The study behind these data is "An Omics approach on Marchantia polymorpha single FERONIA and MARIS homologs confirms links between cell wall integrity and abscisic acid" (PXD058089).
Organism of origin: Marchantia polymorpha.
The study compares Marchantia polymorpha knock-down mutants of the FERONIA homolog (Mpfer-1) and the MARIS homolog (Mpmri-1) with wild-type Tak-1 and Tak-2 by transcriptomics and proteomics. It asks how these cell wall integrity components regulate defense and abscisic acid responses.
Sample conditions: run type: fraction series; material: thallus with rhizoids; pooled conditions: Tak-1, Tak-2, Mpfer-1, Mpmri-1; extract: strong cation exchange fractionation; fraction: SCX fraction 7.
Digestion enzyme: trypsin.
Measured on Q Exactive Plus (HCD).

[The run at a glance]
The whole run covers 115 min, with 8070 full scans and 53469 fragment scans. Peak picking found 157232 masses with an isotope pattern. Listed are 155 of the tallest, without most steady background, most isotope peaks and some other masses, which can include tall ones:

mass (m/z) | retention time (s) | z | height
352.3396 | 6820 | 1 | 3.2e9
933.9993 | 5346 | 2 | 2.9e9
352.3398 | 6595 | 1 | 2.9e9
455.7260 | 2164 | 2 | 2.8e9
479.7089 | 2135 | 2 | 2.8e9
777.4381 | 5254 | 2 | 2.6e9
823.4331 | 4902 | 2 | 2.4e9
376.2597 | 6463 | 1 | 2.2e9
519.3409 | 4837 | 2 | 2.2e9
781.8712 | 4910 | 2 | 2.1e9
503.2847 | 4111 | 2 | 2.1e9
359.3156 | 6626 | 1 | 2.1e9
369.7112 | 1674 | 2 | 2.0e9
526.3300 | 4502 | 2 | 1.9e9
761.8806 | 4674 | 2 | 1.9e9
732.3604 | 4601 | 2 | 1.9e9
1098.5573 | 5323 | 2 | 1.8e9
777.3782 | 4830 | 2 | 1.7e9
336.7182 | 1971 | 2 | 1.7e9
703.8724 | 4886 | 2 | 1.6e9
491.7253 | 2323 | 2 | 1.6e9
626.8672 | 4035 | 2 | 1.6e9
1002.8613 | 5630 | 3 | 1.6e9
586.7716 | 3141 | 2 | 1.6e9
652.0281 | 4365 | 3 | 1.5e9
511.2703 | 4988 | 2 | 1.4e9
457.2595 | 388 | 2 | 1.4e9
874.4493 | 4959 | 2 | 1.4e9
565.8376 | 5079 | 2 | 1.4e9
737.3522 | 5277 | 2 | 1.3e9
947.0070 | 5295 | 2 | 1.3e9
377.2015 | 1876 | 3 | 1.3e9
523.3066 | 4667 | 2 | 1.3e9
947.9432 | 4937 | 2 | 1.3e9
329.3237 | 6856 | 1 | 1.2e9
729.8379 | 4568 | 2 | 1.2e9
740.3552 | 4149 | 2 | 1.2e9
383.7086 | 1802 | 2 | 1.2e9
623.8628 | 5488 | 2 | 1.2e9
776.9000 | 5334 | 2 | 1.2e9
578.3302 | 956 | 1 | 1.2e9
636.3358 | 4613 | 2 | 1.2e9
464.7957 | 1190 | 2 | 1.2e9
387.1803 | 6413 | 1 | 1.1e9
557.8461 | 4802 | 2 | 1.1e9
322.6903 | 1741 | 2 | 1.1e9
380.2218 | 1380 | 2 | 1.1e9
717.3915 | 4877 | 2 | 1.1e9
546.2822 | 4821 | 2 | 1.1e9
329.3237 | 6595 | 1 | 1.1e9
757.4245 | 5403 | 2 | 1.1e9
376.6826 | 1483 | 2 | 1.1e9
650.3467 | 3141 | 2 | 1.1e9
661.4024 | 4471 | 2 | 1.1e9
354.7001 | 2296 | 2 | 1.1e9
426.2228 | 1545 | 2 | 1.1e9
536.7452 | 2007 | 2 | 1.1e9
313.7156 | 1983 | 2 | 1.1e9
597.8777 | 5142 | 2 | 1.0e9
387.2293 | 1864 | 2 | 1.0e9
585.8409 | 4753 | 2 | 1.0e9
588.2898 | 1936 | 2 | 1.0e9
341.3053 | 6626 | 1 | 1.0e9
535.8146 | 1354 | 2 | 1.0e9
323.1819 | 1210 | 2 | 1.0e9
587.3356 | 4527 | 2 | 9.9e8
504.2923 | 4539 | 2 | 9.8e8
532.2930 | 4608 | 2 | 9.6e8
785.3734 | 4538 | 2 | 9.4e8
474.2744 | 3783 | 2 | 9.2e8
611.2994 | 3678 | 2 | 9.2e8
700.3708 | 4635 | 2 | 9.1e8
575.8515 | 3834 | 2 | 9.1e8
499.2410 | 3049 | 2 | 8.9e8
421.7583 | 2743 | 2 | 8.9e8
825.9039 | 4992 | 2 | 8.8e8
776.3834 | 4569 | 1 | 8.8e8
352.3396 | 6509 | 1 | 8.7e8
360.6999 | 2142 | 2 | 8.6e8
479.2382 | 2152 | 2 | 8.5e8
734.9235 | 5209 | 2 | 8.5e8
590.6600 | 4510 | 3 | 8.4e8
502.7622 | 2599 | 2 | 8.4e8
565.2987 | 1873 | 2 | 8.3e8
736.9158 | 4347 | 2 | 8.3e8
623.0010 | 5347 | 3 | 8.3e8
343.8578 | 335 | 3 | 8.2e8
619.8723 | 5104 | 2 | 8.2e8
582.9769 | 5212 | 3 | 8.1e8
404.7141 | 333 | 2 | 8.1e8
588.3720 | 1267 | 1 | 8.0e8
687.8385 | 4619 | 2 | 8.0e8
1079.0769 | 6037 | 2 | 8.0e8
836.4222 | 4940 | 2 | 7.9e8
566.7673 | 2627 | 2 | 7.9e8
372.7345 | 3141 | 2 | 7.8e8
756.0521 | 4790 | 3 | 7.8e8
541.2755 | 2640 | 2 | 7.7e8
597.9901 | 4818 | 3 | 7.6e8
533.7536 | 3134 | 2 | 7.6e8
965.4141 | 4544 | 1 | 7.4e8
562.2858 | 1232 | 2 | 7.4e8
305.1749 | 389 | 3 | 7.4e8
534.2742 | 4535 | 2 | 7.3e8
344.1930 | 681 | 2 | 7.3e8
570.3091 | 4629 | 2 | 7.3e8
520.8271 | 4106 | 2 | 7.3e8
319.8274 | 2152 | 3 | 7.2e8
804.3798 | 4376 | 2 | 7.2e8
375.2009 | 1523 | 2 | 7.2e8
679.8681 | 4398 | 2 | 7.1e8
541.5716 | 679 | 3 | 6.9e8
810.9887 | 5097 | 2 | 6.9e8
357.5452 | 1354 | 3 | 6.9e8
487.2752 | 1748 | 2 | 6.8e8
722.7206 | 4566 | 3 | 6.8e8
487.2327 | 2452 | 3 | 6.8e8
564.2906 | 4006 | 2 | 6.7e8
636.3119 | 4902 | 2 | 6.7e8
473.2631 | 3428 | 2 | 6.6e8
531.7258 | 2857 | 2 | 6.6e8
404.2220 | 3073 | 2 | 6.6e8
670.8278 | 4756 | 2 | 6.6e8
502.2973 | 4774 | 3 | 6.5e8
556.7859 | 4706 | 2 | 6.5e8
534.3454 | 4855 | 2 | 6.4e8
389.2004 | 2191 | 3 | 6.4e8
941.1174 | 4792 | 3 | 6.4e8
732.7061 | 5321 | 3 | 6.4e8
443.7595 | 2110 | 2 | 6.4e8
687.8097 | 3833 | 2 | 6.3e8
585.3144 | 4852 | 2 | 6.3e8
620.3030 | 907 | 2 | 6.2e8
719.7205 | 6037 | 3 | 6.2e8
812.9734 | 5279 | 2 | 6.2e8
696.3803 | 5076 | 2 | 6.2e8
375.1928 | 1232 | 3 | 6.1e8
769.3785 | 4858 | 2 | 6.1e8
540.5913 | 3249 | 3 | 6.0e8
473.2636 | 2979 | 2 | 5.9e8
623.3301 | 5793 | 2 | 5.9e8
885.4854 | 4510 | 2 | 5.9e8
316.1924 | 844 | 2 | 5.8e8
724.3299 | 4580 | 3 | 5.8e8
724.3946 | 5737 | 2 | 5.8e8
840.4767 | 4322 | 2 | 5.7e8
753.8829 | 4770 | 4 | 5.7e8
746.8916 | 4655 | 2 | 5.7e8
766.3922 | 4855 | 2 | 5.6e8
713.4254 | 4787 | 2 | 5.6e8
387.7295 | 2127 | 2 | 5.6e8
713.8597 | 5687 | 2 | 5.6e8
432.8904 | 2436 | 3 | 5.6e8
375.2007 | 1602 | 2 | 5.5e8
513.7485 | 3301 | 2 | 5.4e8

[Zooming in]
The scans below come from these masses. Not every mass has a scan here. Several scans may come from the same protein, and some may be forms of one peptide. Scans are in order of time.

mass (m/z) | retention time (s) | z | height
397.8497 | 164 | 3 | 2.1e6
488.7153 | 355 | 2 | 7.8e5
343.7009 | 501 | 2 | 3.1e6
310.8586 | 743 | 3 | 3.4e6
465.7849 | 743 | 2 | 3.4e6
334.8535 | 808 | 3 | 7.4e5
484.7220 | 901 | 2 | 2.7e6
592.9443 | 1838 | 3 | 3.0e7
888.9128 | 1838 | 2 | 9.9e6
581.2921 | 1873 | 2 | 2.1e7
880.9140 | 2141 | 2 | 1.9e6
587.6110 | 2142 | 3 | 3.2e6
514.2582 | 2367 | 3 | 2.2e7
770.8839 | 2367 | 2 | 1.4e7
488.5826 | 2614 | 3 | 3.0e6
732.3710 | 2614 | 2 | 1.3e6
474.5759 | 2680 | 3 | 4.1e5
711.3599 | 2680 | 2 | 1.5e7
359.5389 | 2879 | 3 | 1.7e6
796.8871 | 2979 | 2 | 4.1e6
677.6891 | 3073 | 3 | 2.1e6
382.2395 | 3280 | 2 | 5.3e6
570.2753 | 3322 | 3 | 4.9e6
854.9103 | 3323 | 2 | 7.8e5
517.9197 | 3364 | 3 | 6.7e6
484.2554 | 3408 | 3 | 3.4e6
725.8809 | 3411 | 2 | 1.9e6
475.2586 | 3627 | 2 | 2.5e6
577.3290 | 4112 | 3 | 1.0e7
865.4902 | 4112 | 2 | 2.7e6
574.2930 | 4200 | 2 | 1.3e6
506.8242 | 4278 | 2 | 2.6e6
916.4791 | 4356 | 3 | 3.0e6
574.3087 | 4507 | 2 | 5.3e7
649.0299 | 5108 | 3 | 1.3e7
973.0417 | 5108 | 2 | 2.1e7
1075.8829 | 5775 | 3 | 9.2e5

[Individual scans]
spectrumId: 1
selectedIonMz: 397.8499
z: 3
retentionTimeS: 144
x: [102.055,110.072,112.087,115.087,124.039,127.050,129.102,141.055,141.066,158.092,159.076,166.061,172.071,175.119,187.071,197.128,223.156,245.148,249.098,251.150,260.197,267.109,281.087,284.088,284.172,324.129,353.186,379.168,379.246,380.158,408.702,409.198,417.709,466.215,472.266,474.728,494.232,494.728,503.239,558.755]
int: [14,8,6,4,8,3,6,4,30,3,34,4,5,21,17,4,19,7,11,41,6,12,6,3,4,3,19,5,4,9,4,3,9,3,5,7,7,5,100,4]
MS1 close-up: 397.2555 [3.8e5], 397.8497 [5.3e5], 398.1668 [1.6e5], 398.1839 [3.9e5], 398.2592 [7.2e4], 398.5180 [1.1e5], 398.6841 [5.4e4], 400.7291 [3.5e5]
Best candidate: GEGNESEASRR (very strong, 99%)
Protein: Vesicle-fusing ATPase (AXG93_1847s1450, A0A176VH70)
Fragment annotation:
102.06  imm E
112.09  imm R-17
158.09  y1-17
159.08  a2
172.07  int(GN)
175.12  y1
187.07  b2
245.15  y4^2
353.19  y6^2
408.70  y7-18^2
417.71  y7^2
466.22  y8-17^2
472.27  y4-17
474.73  y8^2
494.23  y9-18^2
494.73  y9-17^2
503.24  y9^2
558.76  y10-18^2

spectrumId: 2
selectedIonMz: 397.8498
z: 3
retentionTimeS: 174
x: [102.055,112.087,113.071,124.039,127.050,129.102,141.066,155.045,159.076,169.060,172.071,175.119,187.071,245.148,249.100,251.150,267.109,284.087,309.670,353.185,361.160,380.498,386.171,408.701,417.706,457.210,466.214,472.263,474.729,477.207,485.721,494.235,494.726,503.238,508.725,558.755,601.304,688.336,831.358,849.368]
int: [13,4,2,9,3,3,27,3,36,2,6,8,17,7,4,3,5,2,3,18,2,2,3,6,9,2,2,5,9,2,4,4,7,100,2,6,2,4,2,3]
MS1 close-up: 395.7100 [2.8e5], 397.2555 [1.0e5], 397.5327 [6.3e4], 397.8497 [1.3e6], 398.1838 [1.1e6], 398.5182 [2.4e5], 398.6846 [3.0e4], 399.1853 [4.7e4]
Same precursor as scan 1. The peaks in common include scan 1's b2, y1, y4^2, y6^2, y7^2, y8^2 and y9^2.
Best candidate: GEGNESEASRR (very strong, 99%)
Protein: Vesicle-fusing ATPase (AXG93_1847s1450, A0A176VH70)
Fragment annotation:
102.06  imm E
112.09  imm R-17
159.08  a2
169.06  b2-18
172.07  int(GN)
175.12  y1
187.07  b2
245.15  y4^2
309.67  y5^2
353.19  y6^2
408.70  y7-18^2
417.71  y7^2
466.21  y8-17^2
472.26  y4-17
474.73  y8^2
494.24  y9-18^2
494.73  y9-17^2
503.24  y9^2
558.76  y10-18^2
601.30  y5-17
688.34  y6-17

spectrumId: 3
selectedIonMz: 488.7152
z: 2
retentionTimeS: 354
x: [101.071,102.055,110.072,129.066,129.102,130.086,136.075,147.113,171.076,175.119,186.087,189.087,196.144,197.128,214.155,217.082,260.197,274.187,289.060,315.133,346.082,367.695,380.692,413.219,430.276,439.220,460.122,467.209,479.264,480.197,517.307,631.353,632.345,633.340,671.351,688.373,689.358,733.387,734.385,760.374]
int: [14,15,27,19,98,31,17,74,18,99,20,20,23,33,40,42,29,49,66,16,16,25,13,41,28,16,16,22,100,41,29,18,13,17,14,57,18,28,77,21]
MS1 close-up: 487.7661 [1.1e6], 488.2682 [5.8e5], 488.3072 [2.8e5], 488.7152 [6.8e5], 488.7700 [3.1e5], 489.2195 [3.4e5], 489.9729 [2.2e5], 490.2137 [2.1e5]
Best candidate: C[+47.9847]HGNSGVVR (strong, 90%)
Protein: Uncharacterized protein (Mp_1g11470, A0AAF6AP08)
Fragment annotation:
110.07  imm H
175.12  y1
274.19  y2
289.06  b2
346.08  b3
413.22  y8^2
430.28  y4
460.12  b4
517.31  y5
631.35  y6
671.35  y7-17
688.37  y7

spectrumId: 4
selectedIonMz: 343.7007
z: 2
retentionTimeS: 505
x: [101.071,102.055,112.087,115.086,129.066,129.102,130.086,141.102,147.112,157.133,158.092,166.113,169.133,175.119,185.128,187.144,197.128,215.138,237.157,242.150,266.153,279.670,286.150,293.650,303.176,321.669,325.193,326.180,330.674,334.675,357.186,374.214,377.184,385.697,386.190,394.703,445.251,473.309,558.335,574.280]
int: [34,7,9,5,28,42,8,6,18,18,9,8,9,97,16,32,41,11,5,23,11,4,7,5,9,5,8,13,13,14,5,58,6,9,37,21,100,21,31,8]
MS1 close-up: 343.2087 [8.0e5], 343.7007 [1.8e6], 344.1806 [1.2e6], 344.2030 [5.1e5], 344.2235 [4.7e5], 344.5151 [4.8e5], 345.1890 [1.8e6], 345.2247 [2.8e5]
Best candidate: GALAAQR (moderate, 80%)
Protein: Golgi SNAP receptor complex member 1 (AXG93_763s1450, A0A176WR76), if the peptide is right
Fragment annotation:
101.07  a2
112.09  imm R-17
129.07  b2
157.13  int(AL-28)
158.09  y1-17
175.12  y1
185.13  int(AL)
242.15  b3
279.67  y5^2
286.15  y2-17
303.18  y2
357.19  y3-17
374.21  y3
445.25  y4
558.34  y5

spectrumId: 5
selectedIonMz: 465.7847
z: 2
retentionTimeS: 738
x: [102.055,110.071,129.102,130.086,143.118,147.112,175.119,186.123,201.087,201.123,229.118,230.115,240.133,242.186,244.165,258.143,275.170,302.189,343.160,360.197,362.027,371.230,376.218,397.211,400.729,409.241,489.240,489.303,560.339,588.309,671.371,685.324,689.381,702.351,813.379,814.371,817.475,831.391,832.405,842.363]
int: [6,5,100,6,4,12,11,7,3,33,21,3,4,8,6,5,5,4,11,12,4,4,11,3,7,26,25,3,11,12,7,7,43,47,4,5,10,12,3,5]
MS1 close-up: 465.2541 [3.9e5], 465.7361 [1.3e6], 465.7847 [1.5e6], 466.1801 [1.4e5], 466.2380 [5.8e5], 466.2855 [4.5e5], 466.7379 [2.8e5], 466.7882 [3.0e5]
Best candidate: IKEAITQK (very strong, 99%)
Protein: Vesicle-fusing ATPase (AXG93_1847s1450, A0A176VH70)
Fragment annotation:
102.06  imm E
129.10  y1-18
130.09  y1-17
147.11  y1
242.19  b2
258.14  y2-17
275.17  y2
371.23  b3
376.22  y3
400.73  y7-17^2
409.24  y7^2
489.30  y4
560.34  y5
671.37  y6-18
689.38  y6
817.48  y7
Further peaks fit a co-eluting peptide: VENVEANR/2 at m/z 465.74, with y1 175.12, b2 229.12, b3 343.16, y3 360.20, y4 489.24, y5 588.31, y6 702.35, y7 831.39

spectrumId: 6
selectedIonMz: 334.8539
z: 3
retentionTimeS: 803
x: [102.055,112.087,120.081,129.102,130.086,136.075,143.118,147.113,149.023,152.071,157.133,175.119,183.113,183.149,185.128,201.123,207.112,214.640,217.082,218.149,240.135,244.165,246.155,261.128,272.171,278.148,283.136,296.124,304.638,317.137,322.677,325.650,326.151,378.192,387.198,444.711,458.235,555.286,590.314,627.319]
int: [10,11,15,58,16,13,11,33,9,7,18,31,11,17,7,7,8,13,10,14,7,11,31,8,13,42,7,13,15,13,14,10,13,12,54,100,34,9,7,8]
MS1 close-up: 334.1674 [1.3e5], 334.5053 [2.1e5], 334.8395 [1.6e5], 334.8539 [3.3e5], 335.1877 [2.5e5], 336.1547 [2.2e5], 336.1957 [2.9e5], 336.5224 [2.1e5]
Best candidate: VALEKEDAK (strong, 90%)
Protein: GTP-binding protein OBGC2 (AXG93_3873s1340, A0A176VLD5)
Fragment annotation:
102.06  imm E
129.10  y1-18
130.09  y1-17
143.12  a2
147.11  y1
201.12  y2-17
218.15  y2
590.31  y5

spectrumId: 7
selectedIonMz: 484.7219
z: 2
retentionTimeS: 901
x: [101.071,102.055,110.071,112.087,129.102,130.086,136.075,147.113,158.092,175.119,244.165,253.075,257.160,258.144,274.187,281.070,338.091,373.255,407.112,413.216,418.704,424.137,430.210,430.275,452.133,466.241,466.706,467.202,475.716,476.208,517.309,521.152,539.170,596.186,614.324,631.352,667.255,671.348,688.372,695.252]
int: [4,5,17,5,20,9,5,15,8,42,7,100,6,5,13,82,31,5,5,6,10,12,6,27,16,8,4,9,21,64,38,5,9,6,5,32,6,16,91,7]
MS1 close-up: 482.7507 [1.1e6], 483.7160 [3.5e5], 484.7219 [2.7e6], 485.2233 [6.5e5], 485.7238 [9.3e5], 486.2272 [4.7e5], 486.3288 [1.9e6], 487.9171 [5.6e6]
Relative to scan 3, this peptide measures about 7.99 Da lighter. Recurring here: scan 3's y1, y2, y4, y5, y6, y7 and y8^2. Moved by the same mass: scan 3's b2 to 281.07, b3 to 338.09, b4 to 452.13.
Best candidate: C[+39.9949]HGNSGVVR (strong, 90%)
Protein: Uncharacterized protein (Mp_1g11470, A0AAF6AP08)
Fragment annotation:
110.07  imm H
112.09  imm R-17
158.09  y1-17
175.12  y1
253.08  a2
257.16  y2-17
274.19  y2
281.07  b2
338.09  b3
373.26  y3
413.22  y8^2
424.14  a4
430.28  y4
452.13  b4
475.72  parent-18^2
476.21  parent-17^2
517.31  y5
521.15  b5-18
539.17  b5
596.19  b6
614.32  y6-17
631.35  y6
667.26  a7
671.35  y7-17
688.37  y7
695.25  b7

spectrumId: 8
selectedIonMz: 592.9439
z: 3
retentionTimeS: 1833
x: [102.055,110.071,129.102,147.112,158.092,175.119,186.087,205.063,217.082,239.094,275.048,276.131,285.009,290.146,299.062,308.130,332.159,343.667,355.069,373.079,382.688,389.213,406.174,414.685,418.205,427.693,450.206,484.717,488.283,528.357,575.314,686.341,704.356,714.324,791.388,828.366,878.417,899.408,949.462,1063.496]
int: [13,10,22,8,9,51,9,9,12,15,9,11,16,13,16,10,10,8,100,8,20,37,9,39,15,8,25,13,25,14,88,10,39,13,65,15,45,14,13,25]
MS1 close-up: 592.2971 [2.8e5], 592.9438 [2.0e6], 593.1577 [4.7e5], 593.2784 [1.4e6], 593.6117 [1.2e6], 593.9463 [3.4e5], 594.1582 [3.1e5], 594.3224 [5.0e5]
Best candidate: M[+15.9949]GATHTVNASSESVVDR (very strong, 99%)
Protein: Enoyl reductase (ER) domain-containing protein (AXG93_3426s1230, A0A176VC57)
Fragment annotation:
102.06  imm E
110.07  imm H
158.09  y1-17
175.12  y1
186.09  int(NA)
205.06  b2
217.08  int(SE)
290.15  y2
308.13  b6^2
389.21  y3
406.17  b8-17^2
414.69  b8^2
450.21  b9^2
484.72  b10-18^2
488.28  y4
575.31  y5
686.34  y6-18
704.36  y6
714.32  b7
791.39  y7
828.37  b8
878.42  y8
899.41  b9
949.46  y9
1063.50  y10

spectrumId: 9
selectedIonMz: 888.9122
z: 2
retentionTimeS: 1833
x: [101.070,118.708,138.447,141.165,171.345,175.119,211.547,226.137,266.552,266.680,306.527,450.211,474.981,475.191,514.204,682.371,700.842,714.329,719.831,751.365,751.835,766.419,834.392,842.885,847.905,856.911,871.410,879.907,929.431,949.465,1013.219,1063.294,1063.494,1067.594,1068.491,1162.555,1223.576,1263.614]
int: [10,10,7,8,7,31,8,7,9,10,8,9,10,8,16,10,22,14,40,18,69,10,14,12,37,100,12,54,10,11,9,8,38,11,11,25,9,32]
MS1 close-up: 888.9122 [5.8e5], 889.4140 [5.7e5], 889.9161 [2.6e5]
Same neutral mass as scan 8, in a different charge state and at about the same time. Recurring here: scan 8's b7, b9^2, y1, y9 and y10.
Best candidate: M[+15.9949]GATHTVNASSESVVDR (very strong, 99%)
Protein: Enoyl reductase (ER) domain-containing protein (AXG93_3426s1230, A0A176VC57)
Fragment annotation:
175.12  y1
450.21  b9^2
514.20  b5
700.84  y13^2
714.33  b7
751.37  y14^2
856.91  parent-64^2
879.91  parent-18^2
949.47  y9
1063.49  y10
1162.56  y11
1263.61  y12

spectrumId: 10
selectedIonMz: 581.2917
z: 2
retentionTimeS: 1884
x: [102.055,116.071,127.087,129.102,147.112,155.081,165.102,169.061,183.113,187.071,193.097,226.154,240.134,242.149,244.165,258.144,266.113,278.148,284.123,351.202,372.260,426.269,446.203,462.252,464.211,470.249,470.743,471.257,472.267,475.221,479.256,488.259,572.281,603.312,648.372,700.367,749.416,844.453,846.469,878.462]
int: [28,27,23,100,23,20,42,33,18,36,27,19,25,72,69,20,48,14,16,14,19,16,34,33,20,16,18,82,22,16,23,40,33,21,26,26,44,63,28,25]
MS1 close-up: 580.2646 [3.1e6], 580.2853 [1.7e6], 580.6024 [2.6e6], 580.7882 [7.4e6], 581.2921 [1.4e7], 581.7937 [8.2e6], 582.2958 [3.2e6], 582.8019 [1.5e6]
Best candidate: none found

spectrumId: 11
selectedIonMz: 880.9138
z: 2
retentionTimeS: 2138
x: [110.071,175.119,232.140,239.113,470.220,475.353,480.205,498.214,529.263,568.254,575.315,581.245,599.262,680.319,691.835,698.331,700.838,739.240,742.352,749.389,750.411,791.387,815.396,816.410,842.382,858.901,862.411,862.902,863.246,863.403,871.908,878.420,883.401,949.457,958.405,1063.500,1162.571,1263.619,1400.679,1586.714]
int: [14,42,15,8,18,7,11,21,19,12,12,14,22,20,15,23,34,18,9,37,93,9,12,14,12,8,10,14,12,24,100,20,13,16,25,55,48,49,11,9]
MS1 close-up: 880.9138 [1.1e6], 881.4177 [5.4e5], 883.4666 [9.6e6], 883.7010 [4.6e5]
Relative to scan 9, the neutral mass is about 16.00 Da lighter. Recurring here: that scan's y1, y9, y10, y11, y12 and y13^2. Shifted by that mass: that scan's b5 to 498.21, b7 to 698.33.
Best candidate: MGATHTVNASSESVVDR (very strong, 99%)
Protein: Enoyl reductase (ER) domain-containing protein (AXG93_3426s1230, A0A176VC57)
Fragment annotation:
110.07  imm H
175.12  y1
239.11  int(TH)
470.22  a5
480.21  b5-18
498.21  b5
575.32  y5
581.25  b6-18
599.26  b6
680.32  b7-18
691.84  y13-18^2
698.33  b7
700.84  y13^2
742.35  y14-18^2
791.39  y7
815.40  y16^2
871.91  parent-18^2
878.42  y8
883.40  b9
949.46  y9
1063.50  y10
1162.57  y11
1263.62  y12
1400.68  y13
1586.71  b16

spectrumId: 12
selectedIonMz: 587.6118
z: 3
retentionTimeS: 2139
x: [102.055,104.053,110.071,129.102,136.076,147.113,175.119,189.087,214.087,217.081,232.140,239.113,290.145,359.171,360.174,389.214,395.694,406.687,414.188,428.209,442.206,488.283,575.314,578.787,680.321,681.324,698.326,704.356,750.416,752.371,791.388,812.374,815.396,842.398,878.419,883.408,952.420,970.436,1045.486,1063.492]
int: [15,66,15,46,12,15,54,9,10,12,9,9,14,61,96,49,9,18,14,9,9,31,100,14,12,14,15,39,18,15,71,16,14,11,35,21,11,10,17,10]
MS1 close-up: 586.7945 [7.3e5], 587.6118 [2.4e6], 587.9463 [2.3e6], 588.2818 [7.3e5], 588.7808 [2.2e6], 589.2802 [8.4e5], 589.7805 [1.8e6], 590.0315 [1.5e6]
The same neutral mass as scan 11, at another charge and at about the same time. Shared peaks include scan 11's b7, b9, y1, y5, y7, y8, y10 and y16^2.
Best candidate: MGATHTVNASSESVVDR (very strong, 99%)
Protein: Enoyl reductase (ER) domain-containing protein (AXG93_3426s1230, A0A176VC57)
Fragment annotation:
102.06  imm E
104.05  imm M
110.07  imm H
175.12  y1
189.09  int(SE-28)
217.08  int(SE)
239.11  int(TH)
290.15  y2
389.21  y3
406.69  b8^2
442.21  b9^2
488.28  y4
575.31  y5
680.32  b7-18
698.33  b7
704.36  y6
791.39  y7
812.37  b8
815.40  y16^2
878.42  y8
883.41  b9
952.42  b10-18
970.44  b10
1045.49  y10-18
1063.49  y10

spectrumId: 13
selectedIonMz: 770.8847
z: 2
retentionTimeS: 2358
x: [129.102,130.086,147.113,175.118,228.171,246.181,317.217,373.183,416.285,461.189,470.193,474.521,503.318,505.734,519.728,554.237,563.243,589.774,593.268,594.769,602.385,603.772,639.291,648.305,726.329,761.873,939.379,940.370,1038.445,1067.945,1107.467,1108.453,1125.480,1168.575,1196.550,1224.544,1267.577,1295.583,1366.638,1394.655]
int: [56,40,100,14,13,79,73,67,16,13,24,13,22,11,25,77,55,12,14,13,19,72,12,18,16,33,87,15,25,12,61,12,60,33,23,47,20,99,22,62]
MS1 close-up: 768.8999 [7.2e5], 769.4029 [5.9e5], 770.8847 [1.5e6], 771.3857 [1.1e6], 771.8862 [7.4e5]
Best candidate: RTDGYSGSDVSVAVK (very strong, 99%)
Protein: Vesicle-fusing ATPase (AXG93_1847s1450, A0A176VH70)
Fragment annotation:
129.10  y1-18
130.09  y1-17
147.11  y1
228.17  y2-18
246.18  y2
317.22  y3
373.18  b3
416.29  y4
461.19  b9-18^2
470.19  b9^2
503.32  y5
519.73  b10^2
554.24  b11-18^2
563.24  b11^2
593.27  b5
602.39  y6
603.77  b12-18^2
639.29  b13-18^2
761.87  parent-18^2
939.38  b9
1038.45  b10
1107.47  b11-18
1108.45  b11-17
1125.48  b11
1168.58  y12
1196.55  a12
1224.54  b12
1295.58  b13
1366.64  y14-18
1394.66  b14

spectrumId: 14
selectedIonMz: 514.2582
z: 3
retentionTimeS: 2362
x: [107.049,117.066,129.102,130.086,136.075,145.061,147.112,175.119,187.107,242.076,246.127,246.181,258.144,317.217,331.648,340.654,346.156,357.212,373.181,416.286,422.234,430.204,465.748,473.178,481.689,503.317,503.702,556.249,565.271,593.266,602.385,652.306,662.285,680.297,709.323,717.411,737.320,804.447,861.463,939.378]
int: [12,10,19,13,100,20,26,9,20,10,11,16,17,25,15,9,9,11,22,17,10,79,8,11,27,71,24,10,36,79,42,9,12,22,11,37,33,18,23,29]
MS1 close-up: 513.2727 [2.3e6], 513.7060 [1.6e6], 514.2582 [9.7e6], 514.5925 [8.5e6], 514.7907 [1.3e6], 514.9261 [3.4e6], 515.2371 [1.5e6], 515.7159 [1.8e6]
The same neutral mass as scan 13, in a different charge state and at about the same time. Recurring here: that scan's b5, b9, y1, y2, y3, y4, y5 and y6.
Best candidate: RTDGYSGSDVSVAVK (very strong, 99%)
Protein: Vesicle-fusing ATPase (AXG93_1847s1450, A0A176VH70)
Fragment annotation:
117.07  int(SG-28)
129.10  y1-18
130.09  y1-17
136.08  imm Y
145.06  int(SG)
147.11  y1
187.11  int(VS)
246.18  y2
258.14  int(SVA)
317.22  y3
331.65  b6-18^2
340.65  b6^2
357.21  int(VSVA)
373.18  b3
416.29  y4
422.23  y9-18^2
430.20  b4
465.75  y10-18^2
503.32  y5
565.27  a5
593.27  b5
602.39  y6
652.31  a6
662.29  b6-18
680.30  b6
709.32  a7
717.41  y7
737.32  b7
804.45  y8
861.46  y9
939.38  b9

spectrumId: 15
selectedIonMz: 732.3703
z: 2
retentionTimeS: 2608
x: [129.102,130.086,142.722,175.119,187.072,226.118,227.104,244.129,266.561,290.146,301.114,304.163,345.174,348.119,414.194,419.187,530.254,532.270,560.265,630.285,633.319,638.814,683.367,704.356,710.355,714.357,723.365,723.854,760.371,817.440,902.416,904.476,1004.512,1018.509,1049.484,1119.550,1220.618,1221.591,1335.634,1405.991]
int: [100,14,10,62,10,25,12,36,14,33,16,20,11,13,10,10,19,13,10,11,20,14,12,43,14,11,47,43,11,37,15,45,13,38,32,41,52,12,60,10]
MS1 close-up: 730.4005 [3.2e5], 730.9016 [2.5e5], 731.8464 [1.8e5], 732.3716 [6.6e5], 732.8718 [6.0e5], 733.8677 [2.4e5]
Best candidate: KDTTNSLATLEDR (very strong, 99%)
Protein: GTP-binding protein OBGC2 (AXG93_3873s1340, A0A176VLD5)
Fragment annotation:
175.12  y1
226.12  b2-18
227.10  b2-17
244.13  b2
290.15  y2
345.17  b3
419.19  y3
532.27  y4
560.27  b5
633.32  y5
704.36  y6
723.37  parent-18^2
723.85  parent-17^2
760.37  b7
817.44  y7
904.48  y8
1018.51  y9
1119.55  y10
1220.62  y11
1335.63  y12
Further peaks fit a co-eluting peptide: GENLFDKEPEER/2 at m/z 731.84, with b2 187.07, b3 301.11, y2 304.16, b4 414.19, y4 530.25, y7 902.42, y8 1049.48

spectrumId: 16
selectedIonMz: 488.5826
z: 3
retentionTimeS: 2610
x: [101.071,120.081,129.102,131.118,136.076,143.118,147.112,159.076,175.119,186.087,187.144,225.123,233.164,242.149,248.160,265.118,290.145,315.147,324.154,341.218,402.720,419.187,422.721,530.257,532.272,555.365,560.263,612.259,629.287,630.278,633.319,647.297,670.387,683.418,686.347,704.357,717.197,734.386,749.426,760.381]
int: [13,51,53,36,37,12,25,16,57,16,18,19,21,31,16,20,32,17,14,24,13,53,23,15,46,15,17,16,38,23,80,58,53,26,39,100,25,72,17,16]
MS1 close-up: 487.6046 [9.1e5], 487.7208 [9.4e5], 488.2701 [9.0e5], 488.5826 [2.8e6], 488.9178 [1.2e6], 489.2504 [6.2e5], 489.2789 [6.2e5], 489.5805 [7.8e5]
Same neutral mass as scan 15, at another charge and at about the same time. Shared peaks include that scan's b5, b7, y1, y2, y3, y4, y5 and y6.
Best candidate: KDTTNSLATLEDR (very strong, 99%)
Protein: GTP-binding protein OBGC2 (AXG93_3873s1340, A0A176VLD5)
Fragment annotation:
175.12  y1
290.15  y2
315.15  b6-18^2
324.15  b6^2
419.19  y3
532.27  y4
560.26  b5
629.29  b6-18
630.28  b6-17
633.32  y5
647.30  b6
686.35  y6-18
704.36  y6
760.38  b7

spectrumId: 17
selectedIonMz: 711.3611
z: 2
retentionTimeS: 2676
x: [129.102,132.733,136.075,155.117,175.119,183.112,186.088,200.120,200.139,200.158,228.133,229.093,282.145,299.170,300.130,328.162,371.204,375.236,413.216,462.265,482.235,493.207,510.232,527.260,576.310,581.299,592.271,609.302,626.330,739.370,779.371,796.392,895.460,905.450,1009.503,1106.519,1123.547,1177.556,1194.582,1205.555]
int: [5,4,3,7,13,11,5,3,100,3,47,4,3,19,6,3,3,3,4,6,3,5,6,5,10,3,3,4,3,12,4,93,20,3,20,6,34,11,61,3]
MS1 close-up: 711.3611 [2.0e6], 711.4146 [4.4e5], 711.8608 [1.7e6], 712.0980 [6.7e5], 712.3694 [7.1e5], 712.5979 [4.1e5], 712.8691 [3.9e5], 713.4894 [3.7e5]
Best candidate: NIANNVGYNSTVR (very strong, 99%)
Protein: Peroxisomal membrane protein PEX14 (Mp_7g18230, A0AAF6C111)
Fragment annotation:
136.08  imm Y
175.12  y1
186.09  int(AN)
200.14  a2
228.13  b2
229.09  int(NN)
282.15  b3-17
299.17  b3
300.13  int(ANN)
328.16  int(NNV)
375.24  y3
413.22  b4
462.27  y4
510.23  b5-17
527.26  b5
576.31  y5
609.30  b6-17
739.37  y6
779.37  y7-17
796.39  y7
895.46  y8
1009.50  y9
1106.52  y10-17
1123.55  y10
1177.56  y11-17
1194.58  y11

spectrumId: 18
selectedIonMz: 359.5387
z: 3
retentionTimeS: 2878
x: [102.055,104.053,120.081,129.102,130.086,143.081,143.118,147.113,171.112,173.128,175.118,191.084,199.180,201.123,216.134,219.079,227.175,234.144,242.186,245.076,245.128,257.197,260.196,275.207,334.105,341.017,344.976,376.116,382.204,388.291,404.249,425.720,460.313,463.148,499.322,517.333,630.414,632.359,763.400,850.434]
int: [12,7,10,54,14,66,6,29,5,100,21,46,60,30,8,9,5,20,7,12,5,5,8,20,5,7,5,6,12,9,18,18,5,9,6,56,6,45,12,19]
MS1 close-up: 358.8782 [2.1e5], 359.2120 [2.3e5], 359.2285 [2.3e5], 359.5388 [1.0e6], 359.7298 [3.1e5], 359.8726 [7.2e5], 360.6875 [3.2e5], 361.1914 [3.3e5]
Best candidate: LISMDEIKK (very strong, 99%)
Protein: Cytochrome b5 heme-binding domain-containing protein (AXG93_3005s1180, A0A176WNW7)
Fragment annotation:
102.06  imm E
104.05  imm M
129.10  y1-18
130.09  y1-17
147.11  y1
199.18  a2
227.18  b2
257.20  y2-18
275.21  y2
334.11  int(SMD)
376.12  int(MDE)
382.20  y6^2
388.29  y3
425.72  y7^2
463.15  int(SMDE)
499.32  y4-18
517.33  y4
632.36  y5
763.40  y6
850.43  y7

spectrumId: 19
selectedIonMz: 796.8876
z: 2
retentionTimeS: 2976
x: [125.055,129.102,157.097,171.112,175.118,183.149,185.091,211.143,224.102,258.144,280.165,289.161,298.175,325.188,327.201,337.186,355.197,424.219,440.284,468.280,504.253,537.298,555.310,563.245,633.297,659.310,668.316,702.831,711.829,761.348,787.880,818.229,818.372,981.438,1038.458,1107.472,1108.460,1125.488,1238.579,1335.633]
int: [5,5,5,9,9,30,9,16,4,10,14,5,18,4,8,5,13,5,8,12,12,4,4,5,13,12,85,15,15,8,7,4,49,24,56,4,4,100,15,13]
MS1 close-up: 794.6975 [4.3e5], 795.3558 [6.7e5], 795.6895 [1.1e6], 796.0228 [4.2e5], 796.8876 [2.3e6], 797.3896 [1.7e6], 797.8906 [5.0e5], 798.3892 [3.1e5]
Best candidate: LGSPISGYGQESQNR (very strong, 99%)
Protein: Mitochondrial import inner membrane translocase subunit Tim21 (AXG93_203s1190, A0A176VLG7)
Fragment annotation:
157.10  int(SP-28)
171.11  b2
175.12  y1
183.15  int(PI-28)
185.09  int(SP)
211.14  int(PI)
258.14  b3
280.17  int(SPI-18)
289.16  y2
298.18  int(SPI)
327.20  a4
337.19  b4-18
355.20  b4
440.28  a5
468.28  b5
504.25  y4
537.30  b6-18
555.31  b6
563.25  y10^2
633.30  y5
659.31  y12-18^2
668.32  y12^2
702.83  y13-18^2
711.83  y13^2
761.35  y6
787.88  parent-18^2
818.37  y7
981.44  y8
1038.46  y9
1107.47  y10-18
1108.46  y10-17
1125.49  y10
1238.58  y11
1335.63  y12

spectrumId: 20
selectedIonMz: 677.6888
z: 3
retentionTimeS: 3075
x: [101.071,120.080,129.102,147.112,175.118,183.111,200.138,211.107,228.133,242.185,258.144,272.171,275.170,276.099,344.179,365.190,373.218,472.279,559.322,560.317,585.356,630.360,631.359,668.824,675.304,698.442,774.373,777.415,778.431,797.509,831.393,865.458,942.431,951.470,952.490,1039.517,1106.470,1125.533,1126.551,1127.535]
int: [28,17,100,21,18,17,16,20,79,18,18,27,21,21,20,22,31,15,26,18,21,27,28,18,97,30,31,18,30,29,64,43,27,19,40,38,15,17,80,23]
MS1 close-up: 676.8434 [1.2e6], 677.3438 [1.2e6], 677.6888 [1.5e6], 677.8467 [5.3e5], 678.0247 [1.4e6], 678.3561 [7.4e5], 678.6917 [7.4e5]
Best candidate: IKTELLVQM[+15.9949]QGVGNNDQK (very strong, 99%)
Protein: Vesicle-fusing ATPase (AXG93_1847s1450, A0A176VH70)
Fragment annotation:
101.07  imm Q
129.10  y1-18
147.11  y1
242.19  b2
258.14  y2-17
275.17  y2
344.18  int(TEL)
472.28  b4
585.36  b5
675.30  y6
698.44  b6
774.37  y7
797.51  b7
831.39  y8
942.43  y9-17
1106.47  y10

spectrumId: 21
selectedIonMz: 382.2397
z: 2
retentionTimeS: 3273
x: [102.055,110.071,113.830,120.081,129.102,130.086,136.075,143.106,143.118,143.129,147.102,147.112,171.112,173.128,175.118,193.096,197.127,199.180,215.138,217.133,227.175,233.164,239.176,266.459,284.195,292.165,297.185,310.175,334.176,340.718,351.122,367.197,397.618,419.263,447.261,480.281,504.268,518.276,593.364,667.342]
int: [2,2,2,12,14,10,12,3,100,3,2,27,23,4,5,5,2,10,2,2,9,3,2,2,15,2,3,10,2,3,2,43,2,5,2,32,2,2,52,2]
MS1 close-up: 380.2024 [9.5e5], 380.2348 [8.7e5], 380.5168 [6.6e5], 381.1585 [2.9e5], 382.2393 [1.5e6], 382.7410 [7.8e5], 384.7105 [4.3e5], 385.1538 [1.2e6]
Best candidate: GIILGYK (very strong, 98%)
Protein: Uncharacterized protein (Mp_1g11470, A0AAF6AP08)
Fragment annotation:
129.10  y1-18
130.09  y1-17
136.08  imm Y
143.12  a2
147.11  y1
171.11  b2
199.18  int(II-28)
227.18  int(II)
284.20  b3
292.17  y2-18
297.19  y5^2
310.18  y2
334.18  int(LGY)
367.20  y3
447.26  int(ILGY)
480.28  y4
593.36  y5

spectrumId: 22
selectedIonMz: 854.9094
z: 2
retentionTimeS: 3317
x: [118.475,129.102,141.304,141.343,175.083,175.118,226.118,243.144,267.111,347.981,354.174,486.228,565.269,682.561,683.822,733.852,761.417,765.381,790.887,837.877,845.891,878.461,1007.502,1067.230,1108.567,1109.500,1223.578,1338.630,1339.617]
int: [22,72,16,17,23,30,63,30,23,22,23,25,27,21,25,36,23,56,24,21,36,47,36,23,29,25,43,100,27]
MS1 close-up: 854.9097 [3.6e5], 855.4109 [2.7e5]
Best candidate: GANKDDTELTVENFR (very strong, 99%)
Protein: GTP-binding protein OBGC2 (AXG93_3873s1340, A0A176VLD5)
Fragment annotation:
175.12  y1
243.14  int(NK)
354.17  b4-17
486.23  b5
565.27  y4
733.85  y12^2
765.38  y6
790.89  y13^2
845.89  parent-18^2
878.46  y7
1007.50  y8
1108.57  y9
1223.58  y10
1338.63  y11

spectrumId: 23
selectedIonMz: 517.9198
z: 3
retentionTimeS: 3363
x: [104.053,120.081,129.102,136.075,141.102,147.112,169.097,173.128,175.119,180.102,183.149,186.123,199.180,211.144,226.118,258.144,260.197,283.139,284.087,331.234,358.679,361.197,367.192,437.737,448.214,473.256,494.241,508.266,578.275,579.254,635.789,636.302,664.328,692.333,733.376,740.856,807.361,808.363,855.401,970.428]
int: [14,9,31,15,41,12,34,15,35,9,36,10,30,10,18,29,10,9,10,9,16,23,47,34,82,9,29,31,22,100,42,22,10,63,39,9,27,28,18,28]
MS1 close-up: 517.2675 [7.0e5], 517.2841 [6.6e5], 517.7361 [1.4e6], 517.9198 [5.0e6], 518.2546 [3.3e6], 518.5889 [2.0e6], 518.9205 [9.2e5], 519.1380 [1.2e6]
Best candidate: APIDGKDYLMGSER (very strong, 99%)
Protein: Enoyl reductase (ER) domain-containing protein (AXG93_3426s1230, A0A176VC57)
Fragment annotation:
104.05  imm M
136.08  imm Y
141.10  a2
169.10  b2
175.12  y1
183.15  int(PI-28)
186.12  int(GK)
211.14  int(PI)
448.21  y4
494.24  y13^3
578.28  y10^2
579.25  y5
635.79  y11^2
692.33  y6
740.86  y13^2
855.40  y7
970.43  y8

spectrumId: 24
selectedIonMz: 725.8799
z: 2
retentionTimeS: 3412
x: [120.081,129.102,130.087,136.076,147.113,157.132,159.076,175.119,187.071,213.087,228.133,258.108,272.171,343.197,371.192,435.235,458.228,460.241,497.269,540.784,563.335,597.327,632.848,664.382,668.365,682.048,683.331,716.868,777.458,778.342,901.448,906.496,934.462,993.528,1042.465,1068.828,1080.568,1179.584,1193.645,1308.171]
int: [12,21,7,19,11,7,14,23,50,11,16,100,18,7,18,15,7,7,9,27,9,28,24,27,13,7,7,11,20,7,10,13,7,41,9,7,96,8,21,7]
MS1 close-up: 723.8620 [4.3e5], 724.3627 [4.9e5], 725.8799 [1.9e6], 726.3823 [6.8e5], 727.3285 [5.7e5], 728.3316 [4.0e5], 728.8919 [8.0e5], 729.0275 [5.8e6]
Best candidate: DAALSSEITKYPR (very strong, 99%)
Protein: Peroxisomal membrane protein PEX14 (Mp_7g18230, A0AAF6C111)
Fragment annotation:
136.08  imm Y
159.08  a2
175.12  y1
187.07  b2
258.11  b3
272.17  y2
343.20  a4
371.19  b4
435.24  y3
458.23  b5
497.27  y8^2
540.78  y9^2
563.34  y4
597.33  y10^2
632.85  y11^2
664.38  y5
668.37  y12^2
716.87  parent-18^2
777.46  y6
906.50  y7
993.53  y8
1080.57  y9
1179.58  b11
1193.65  y10

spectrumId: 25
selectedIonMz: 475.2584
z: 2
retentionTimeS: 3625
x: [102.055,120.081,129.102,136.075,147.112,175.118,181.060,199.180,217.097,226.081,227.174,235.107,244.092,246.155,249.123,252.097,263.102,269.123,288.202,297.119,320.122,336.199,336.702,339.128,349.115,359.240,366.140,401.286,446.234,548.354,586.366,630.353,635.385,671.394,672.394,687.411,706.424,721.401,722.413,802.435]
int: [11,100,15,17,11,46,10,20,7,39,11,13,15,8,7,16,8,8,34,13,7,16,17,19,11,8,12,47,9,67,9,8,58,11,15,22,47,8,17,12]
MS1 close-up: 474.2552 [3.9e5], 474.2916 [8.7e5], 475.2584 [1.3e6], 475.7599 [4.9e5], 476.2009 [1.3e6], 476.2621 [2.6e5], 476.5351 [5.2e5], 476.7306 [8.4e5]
Best candidate: ENASFLLR (very strong, 99%)
Protein: non-specific serine/threonine protein kinase (MARPO_0017s0028, A0A2R6XFQ0)
Fragment annotation:
102.06  a1
120.08  imm F
175.12  y1
199.18  int(LL-28)
217.10  int(SF-18)
226.08  b2-18
227.17  int(LL)
235.11  int(SF)
244.09  b2
288.20  y2
297.12  b3-18
401.29  y3
548.35  y4
635.39  y5
706.42  y6

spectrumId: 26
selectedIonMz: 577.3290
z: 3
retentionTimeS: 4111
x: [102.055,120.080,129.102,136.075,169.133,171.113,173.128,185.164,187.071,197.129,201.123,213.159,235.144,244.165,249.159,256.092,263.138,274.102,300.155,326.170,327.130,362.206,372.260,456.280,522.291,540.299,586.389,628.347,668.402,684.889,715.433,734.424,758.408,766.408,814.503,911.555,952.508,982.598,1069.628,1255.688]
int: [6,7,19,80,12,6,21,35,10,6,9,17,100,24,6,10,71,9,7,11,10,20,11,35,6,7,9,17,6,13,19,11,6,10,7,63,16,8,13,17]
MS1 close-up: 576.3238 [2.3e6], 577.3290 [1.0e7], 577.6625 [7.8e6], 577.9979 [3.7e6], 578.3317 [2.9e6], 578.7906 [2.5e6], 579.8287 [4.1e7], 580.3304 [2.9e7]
Best candidate: YVVLGESAPVETIKPK (very strong, 99%)
Protein: Peroxisomal membrane protein PEX14 (Mp_7g18230, A0AAF6C111)
Fragment annotation:
102.06  imm E
129.10  y1-18
136.08  imm Y
169.13  int(PV-28)
171.11  int(LG)
185.16  int(VL-28)
187.07  int(GE)
197.13  int(PV)
213.16  int(VL)
235.14  a2
244.17  y2
256.09  int(GES-18)
263.14  b2
274.10  int(GES)
300.16  int(LGE)
326.17  int(PVE)
362.21  b3
372.26  y3
456.28  y8^2
540.30  int(PVETI)
586.39  y5
628.35  y12^2
684.89  y13^2
715.43  y6
734.42  y14^2
814.50  y7
911.56  y8
982.60  y9
1069.63  y10
1255.69  y12

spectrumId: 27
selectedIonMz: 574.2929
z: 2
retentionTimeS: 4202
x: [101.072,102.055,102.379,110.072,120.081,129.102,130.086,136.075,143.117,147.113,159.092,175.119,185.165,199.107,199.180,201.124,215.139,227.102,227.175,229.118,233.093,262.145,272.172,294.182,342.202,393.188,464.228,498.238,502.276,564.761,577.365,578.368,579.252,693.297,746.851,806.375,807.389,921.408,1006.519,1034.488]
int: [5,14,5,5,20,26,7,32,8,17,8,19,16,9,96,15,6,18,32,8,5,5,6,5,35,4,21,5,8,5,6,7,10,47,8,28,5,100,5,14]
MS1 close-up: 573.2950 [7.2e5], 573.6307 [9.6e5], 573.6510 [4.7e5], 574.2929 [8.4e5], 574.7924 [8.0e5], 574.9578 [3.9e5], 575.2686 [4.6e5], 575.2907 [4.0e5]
Best candidate: LLDINDAMSR (very strong, 99%)
Protein: Golgi SNAP receptor complex member 1 (AXG93_763s1450, A0A176WR76)
Fragment annotation:
175.12  y1
199.18  a2
201.12  int(LD-28)
227.18  b2
229.12  int(LD)
342.20  b3
393.19  y3
464.23  y4
579.25  y5
693.30  y6
806.38  y7
921.41  y8
1034.49  y9

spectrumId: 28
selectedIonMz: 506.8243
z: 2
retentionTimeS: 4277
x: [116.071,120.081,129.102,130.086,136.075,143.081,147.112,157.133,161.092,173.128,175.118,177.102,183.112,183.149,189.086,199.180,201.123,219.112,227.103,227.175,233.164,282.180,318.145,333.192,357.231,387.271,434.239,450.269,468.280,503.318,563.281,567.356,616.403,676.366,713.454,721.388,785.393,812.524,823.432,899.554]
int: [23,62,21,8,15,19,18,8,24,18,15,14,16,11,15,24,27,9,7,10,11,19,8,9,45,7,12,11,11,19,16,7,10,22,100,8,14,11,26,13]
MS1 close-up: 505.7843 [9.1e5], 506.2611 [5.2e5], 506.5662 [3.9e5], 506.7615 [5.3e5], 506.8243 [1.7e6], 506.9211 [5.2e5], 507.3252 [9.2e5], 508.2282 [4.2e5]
Best candidate: ISVPIGTVVK (very strong, 99%)
Protein: GTP-binding protein OBGC2 (AXG93_3873s1340, A0A176VLD5)
Fragment annotation:
129.10  y1-18
130.09  y1-17
147.11  y1
173.13  a2
183.11  b2-18
201.12  b2
282.18  b3-18
357.23  y7^2
468.28  int(PIGTV)
503.32  y5
616.40  y6
713.45  y7
812.52  y8
899.55  y9
Further peaks fit a co-eluting peptide: STFLETWK/2 at m/z 506.26, with b2 189.09, y2 333.19, y3 434.24, y4 563.28, y5 676.37, y6 823.43

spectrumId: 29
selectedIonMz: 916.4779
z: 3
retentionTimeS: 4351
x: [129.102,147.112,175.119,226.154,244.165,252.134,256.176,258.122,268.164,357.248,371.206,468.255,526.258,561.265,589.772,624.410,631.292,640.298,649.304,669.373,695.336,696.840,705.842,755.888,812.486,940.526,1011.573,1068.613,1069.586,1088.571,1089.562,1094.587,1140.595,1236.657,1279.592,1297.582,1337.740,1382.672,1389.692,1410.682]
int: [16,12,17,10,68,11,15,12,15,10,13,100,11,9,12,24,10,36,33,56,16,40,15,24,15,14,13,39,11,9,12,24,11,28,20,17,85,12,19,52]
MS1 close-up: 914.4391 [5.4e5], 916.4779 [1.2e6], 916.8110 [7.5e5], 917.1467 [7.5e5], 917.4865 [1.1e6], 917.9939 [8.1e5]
Best candidate: RVPDPPSDSSTGTLPTAGAQSTPVAIPK (strong, 90%)
Protein: Peroxisomal membrane protein PEX14 (Mp_7g18230, A0AAF6C111)
Fragment annotation:
129.10  y1-18
147.11  y1
226.15  y2-18
244.17  y2
256.18  b2
268.16  int(PVA)
357.25  y3
468.26  b4
526.26  int(PTAGAQ)
561.27  b11-18^2
589.77  b12-18^2
624.41  y6
640.30  b13-18^2
649.30  b13^2
669.37  y14^2
696.84  b14-18^2
705.84  b14^2
812.49  y8
1011.57  y10
1068.61  y11
1140.60  y24^2
1279.59  b13-18
1337.74  y14
1410.68  b14

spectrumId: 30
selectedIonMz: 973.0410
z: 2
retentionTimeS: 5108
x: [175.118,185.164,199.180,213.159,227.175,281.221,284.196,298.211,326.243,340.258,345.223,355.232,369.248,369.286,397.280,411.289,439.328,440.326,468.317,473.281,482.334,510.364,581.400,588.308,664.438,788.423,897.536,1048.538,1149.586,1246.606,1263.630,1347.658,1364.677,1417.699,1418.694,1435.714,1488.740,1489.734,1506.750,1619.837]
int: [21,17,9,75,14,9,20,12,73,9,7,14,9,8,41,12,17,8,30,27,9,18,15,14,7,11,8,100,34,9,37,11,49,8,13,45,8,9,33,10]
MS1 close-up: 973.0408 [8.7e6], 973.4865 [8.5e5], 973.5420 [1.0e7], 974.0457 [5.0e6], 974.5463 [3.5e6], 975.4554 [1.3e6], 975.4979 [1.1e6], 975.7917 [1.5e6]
Best candidate: VLILAATNTPYSLDQAVR (very strong, 99%)
Protein: Vesicle-fusing ATPase (AXG93_1847s1450, A0A176VH70)
Fragment annotation:
175.12  y1
185.16  a2
199.18  int(LI-28)
213.16  b2
227.18  int(LI)
298.21  int(ILA)
326.24  b3
340.26  int(LIL)
345.22  y3
369.25  int(ILAA)
439.33  b4
473.28  y4
510.36  b5
581.40  b6
588.31  y5
664.44  b7-18
788.42  y7
897.54  b9
1048.54  y9
1149.59  y10
1246.61  y11-17
1263.63  y11
1347.66  y12-17
1364.68  y12
1417.70  y13-18
1418.69  y13-17
1435.71  y13
1488.74  y14-18
1489.73  y14-17
1506.75  y14
1619.84  y15

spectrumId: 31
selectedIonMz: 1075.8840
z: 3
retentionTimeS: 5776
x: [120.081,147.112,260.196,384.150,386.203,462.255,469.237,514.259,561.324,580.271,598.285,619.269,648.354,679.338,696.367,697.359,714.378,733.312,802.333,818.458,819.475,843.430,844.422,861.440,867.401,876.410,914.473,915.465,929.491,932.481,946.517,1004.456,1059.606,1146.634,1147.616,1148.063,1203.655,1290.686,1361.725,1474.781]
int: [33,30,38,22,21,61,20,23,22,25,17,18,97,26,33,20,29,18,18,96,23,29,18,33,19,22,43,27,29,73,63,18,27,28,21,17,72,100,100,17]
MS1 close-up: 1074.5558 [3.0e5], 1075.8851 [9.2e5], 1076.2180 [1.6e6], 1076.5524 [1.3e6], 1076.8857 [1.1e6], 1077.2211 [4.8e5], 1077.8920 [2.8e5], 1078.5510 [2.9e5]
Best candidate: QTGGGITVFAPTDSAFNSLASGSIQGLSVSDLK (very strong, 99%)
Protein: FAS1 domain-containing protein (AXG93_115s1700, A0A176W660)
Fragment annotation:
120.08  imm F
147.11  y1
260.20  y2
384.15  b5-17
386.20  int(NSLA)
462.26  y4
514.26  b6
561.32  y5
598.29  b7-17
619.27  int(PTDSAF)
648.35  y6
696.37  b8-18
714.38  b8
818.46  y8
843.43  b9-18
844.42  b9-17
861.44  b9
914.47  b10-18
929.49  y9-17
932.48  b10
946.52  y9
1059.61  y10
1146.63  y11
1203.66  y12
1290.69  y13
1361.73  y14

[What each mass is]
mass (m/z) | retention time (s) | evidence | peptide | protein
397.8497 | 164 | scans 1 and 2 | GEGNESEASRR | Vesicle-fusing ATPase (A0A176VH70)
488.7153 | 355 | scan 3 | C[+47.9847]HGNSGVVR | Uncharacterized protein (A0AAF6AP08)
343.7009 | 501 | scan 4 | GALAAQR (uncertain) | Golgi SNAP receptor complex member 1 (A0A176WR76), if the peptide is right
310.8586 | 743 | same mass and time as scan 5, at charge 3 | IKEAITQK | Vesicle-fusing ATPase (A0A176VH70)
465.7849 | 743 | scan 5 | IKEAITQK | Vesicle-fusing ATPase (A0A176VH70)
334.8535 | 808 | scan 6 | VALEKEDAK | GTP-binding protein OBGC2 (A0A176VLD5)
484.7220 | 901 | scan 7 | C[+39.9949]HGNSGVVR | Uncharacterized protein (A0AAF6AP08)
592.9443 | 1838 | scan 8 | M[+15.9949]GATHTVNASSESVVDR | Enoyl reductase (ER) domain-containing protein (A0A176VC57)
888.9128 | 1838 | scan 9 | M[+15.9949]GATHTVNASSESVVDR | Enoyl reductase (ER) domain-containing protein (A0A176VC57)
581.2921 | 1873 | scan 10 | unknown | -
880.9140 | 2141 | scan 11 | MGATHTVNASSESVVDR | Enoyl reductase (ER) domain-containing protein (A0A176VC57)
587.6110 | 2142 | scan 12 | MGATHTVNASSESVVDR | Enoyl reductase (ER) domain-containing protein (A0A176VC57)
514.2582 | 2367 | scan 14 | RTDGYSGSDVSVAVK | Vesicle-fusing ATPase (A0A176VH70)
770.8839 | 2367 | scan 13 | RTDGYSGSDVSVAVK | Vesicle-fusing ATPase (A0A176VH70)
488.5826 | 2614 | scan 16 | KDTTNSLATLEDR | GTP-binding protein OBGC2 (A0A176VLD5)
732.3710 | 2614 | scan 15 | KDTTNSLATLEDR | GTP-binding protein OBGC2 (A0A176VLD5)
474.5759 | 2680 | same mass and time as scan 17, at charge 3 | NIANNVGYNSTVR | Peroxisomal membrane protein PEX14 (A0AAF6C111)
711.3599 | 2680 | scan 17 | NIANNVGYNSTVR | Peroxisomal membrane protein PEX14 (A0AAF6C111)
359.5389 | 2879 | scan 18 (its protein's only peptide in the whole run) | LISMDEIKK | Cytochrome b5 heme-binding domain-containing protein (A0A176WNW7) (rests on one peptide)
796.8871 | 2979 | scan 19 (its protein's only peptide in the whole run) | LGSPISGYGQESQNR | Mitochondrial import inner membrane translocase subunit Tim21 (A0A176VLG7) (rests on one peptide)
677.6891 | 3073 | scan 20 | IKTELLVQM[+15.9949]QGVGNNDQK | Vesicle-fusing ATPase (A0A176VH70)
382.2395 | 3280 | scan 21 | GIILGYK | Uncharacterized protein (A0AAF6AP08)
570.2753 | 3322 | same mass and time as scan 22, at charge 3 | GANKDDTELTVENFR | GTP-binding protein OBGC2 (A0A176VLD5)
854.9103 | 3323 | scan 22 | GANKDDTELTVENFR | GTP-binding protein OBGC2 (A0A176VLD5)
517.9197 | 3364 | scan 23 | APIDGKDYLMGSER | Enoyl reductase (ER) domain-containing protein (A0A176VC57)
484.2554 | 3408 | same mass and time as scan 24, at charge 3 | DAALSSEITKYPR | Peroxisomal membrane protein PEX14 (A0AAF6C111)
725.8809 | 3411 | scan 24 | DAALSSEITKYPR | Peroxisomal membrane protein PEX14 (A0AAF6C111)
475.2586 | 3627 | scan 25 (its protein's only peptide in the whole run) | ENASFLLR | non-specific serine/threonine protein kinase (A0A2R6XFQ0) (rests on one peptide)
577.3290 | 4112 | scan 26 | YVVLGESAPVETIKPK | Peroxisomal membrane protein PEX14 (A0AAF6C111)
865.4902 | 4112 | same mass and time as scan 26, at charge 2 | YVVLGESAPVETIKPK | Peroxisomal membrane protein PEX14 (A0AAF6C111)
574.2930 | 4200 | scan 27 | LLDINDAMSR | Golgi SNAP receptor complex member 1 (A0A176WR76)
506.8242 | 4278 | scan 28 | ISVPIGTVVK | GTP-binding protein OBGC2 (A0A176VLD5)
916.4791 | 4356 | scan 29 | RVPDPPSDSSTGTLPTAGAQSTPVAIPK | Peroxisomal membrane protein PEX14 (A0AAF6C111)
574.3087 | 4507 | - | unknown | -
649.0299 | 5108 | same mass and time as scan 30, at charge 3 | VLILAATNTPYSLDQAVR | Vesicle-fusing ATPase (A0A176VH70)
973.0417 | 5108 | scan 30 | VLILAATNTPYSLDQAVR | Vesicle-fusing ATPase (A0A176VH70)
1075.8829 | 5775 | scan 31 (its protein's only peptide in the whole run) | QTGGGITVFAPTDSAFNSLASGSIQGLSVSDLK | FAS1 domain-containing protein (A0A176W660) (rests on one peptide)

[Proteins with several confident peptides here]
- Scans 1, 2, 5, 13, 14, 20 and 30: 5 peptides of Vesicle-fusing ATPase (AXG93_1847s1450, A0A176VH70). These scans cover residues 432-439, 628-674 and 717-731 of its 829 residues.
- Scans 3, 7 and 21: 2 peptides of Uncharacterized protein (Mp_1g11470, A0AAF6AP08). These scans cover residues 15-21 and 78-86 of its 111 residues.
- Scans 6, 15, 16, 22 and 28: 4 peptides of GTP-binding protein OBGC2 (AXG93_3873s1340, A0A176VLD5). These scans cover residues 216-225, 459-471, 492-506 and 531-539 of its 563 residues.
- Scans 8, 9, 11, 12 and 23: 2 peptides of Enoyl reductase (ER) domain-containing protein (AXG93_3426s1230, A0A176VC57). These scans cover residues 42-55 and 291-307 of its 435 residues.
- Scans 17, 24, 26 and 29: 4 peptides of Peroxisomal membrane protein PEX14 (Mp_7g18230, A0AAF6C111). These scans cover residues 94-121, 178-193, 260-272 and 424-436 of its 610 residues.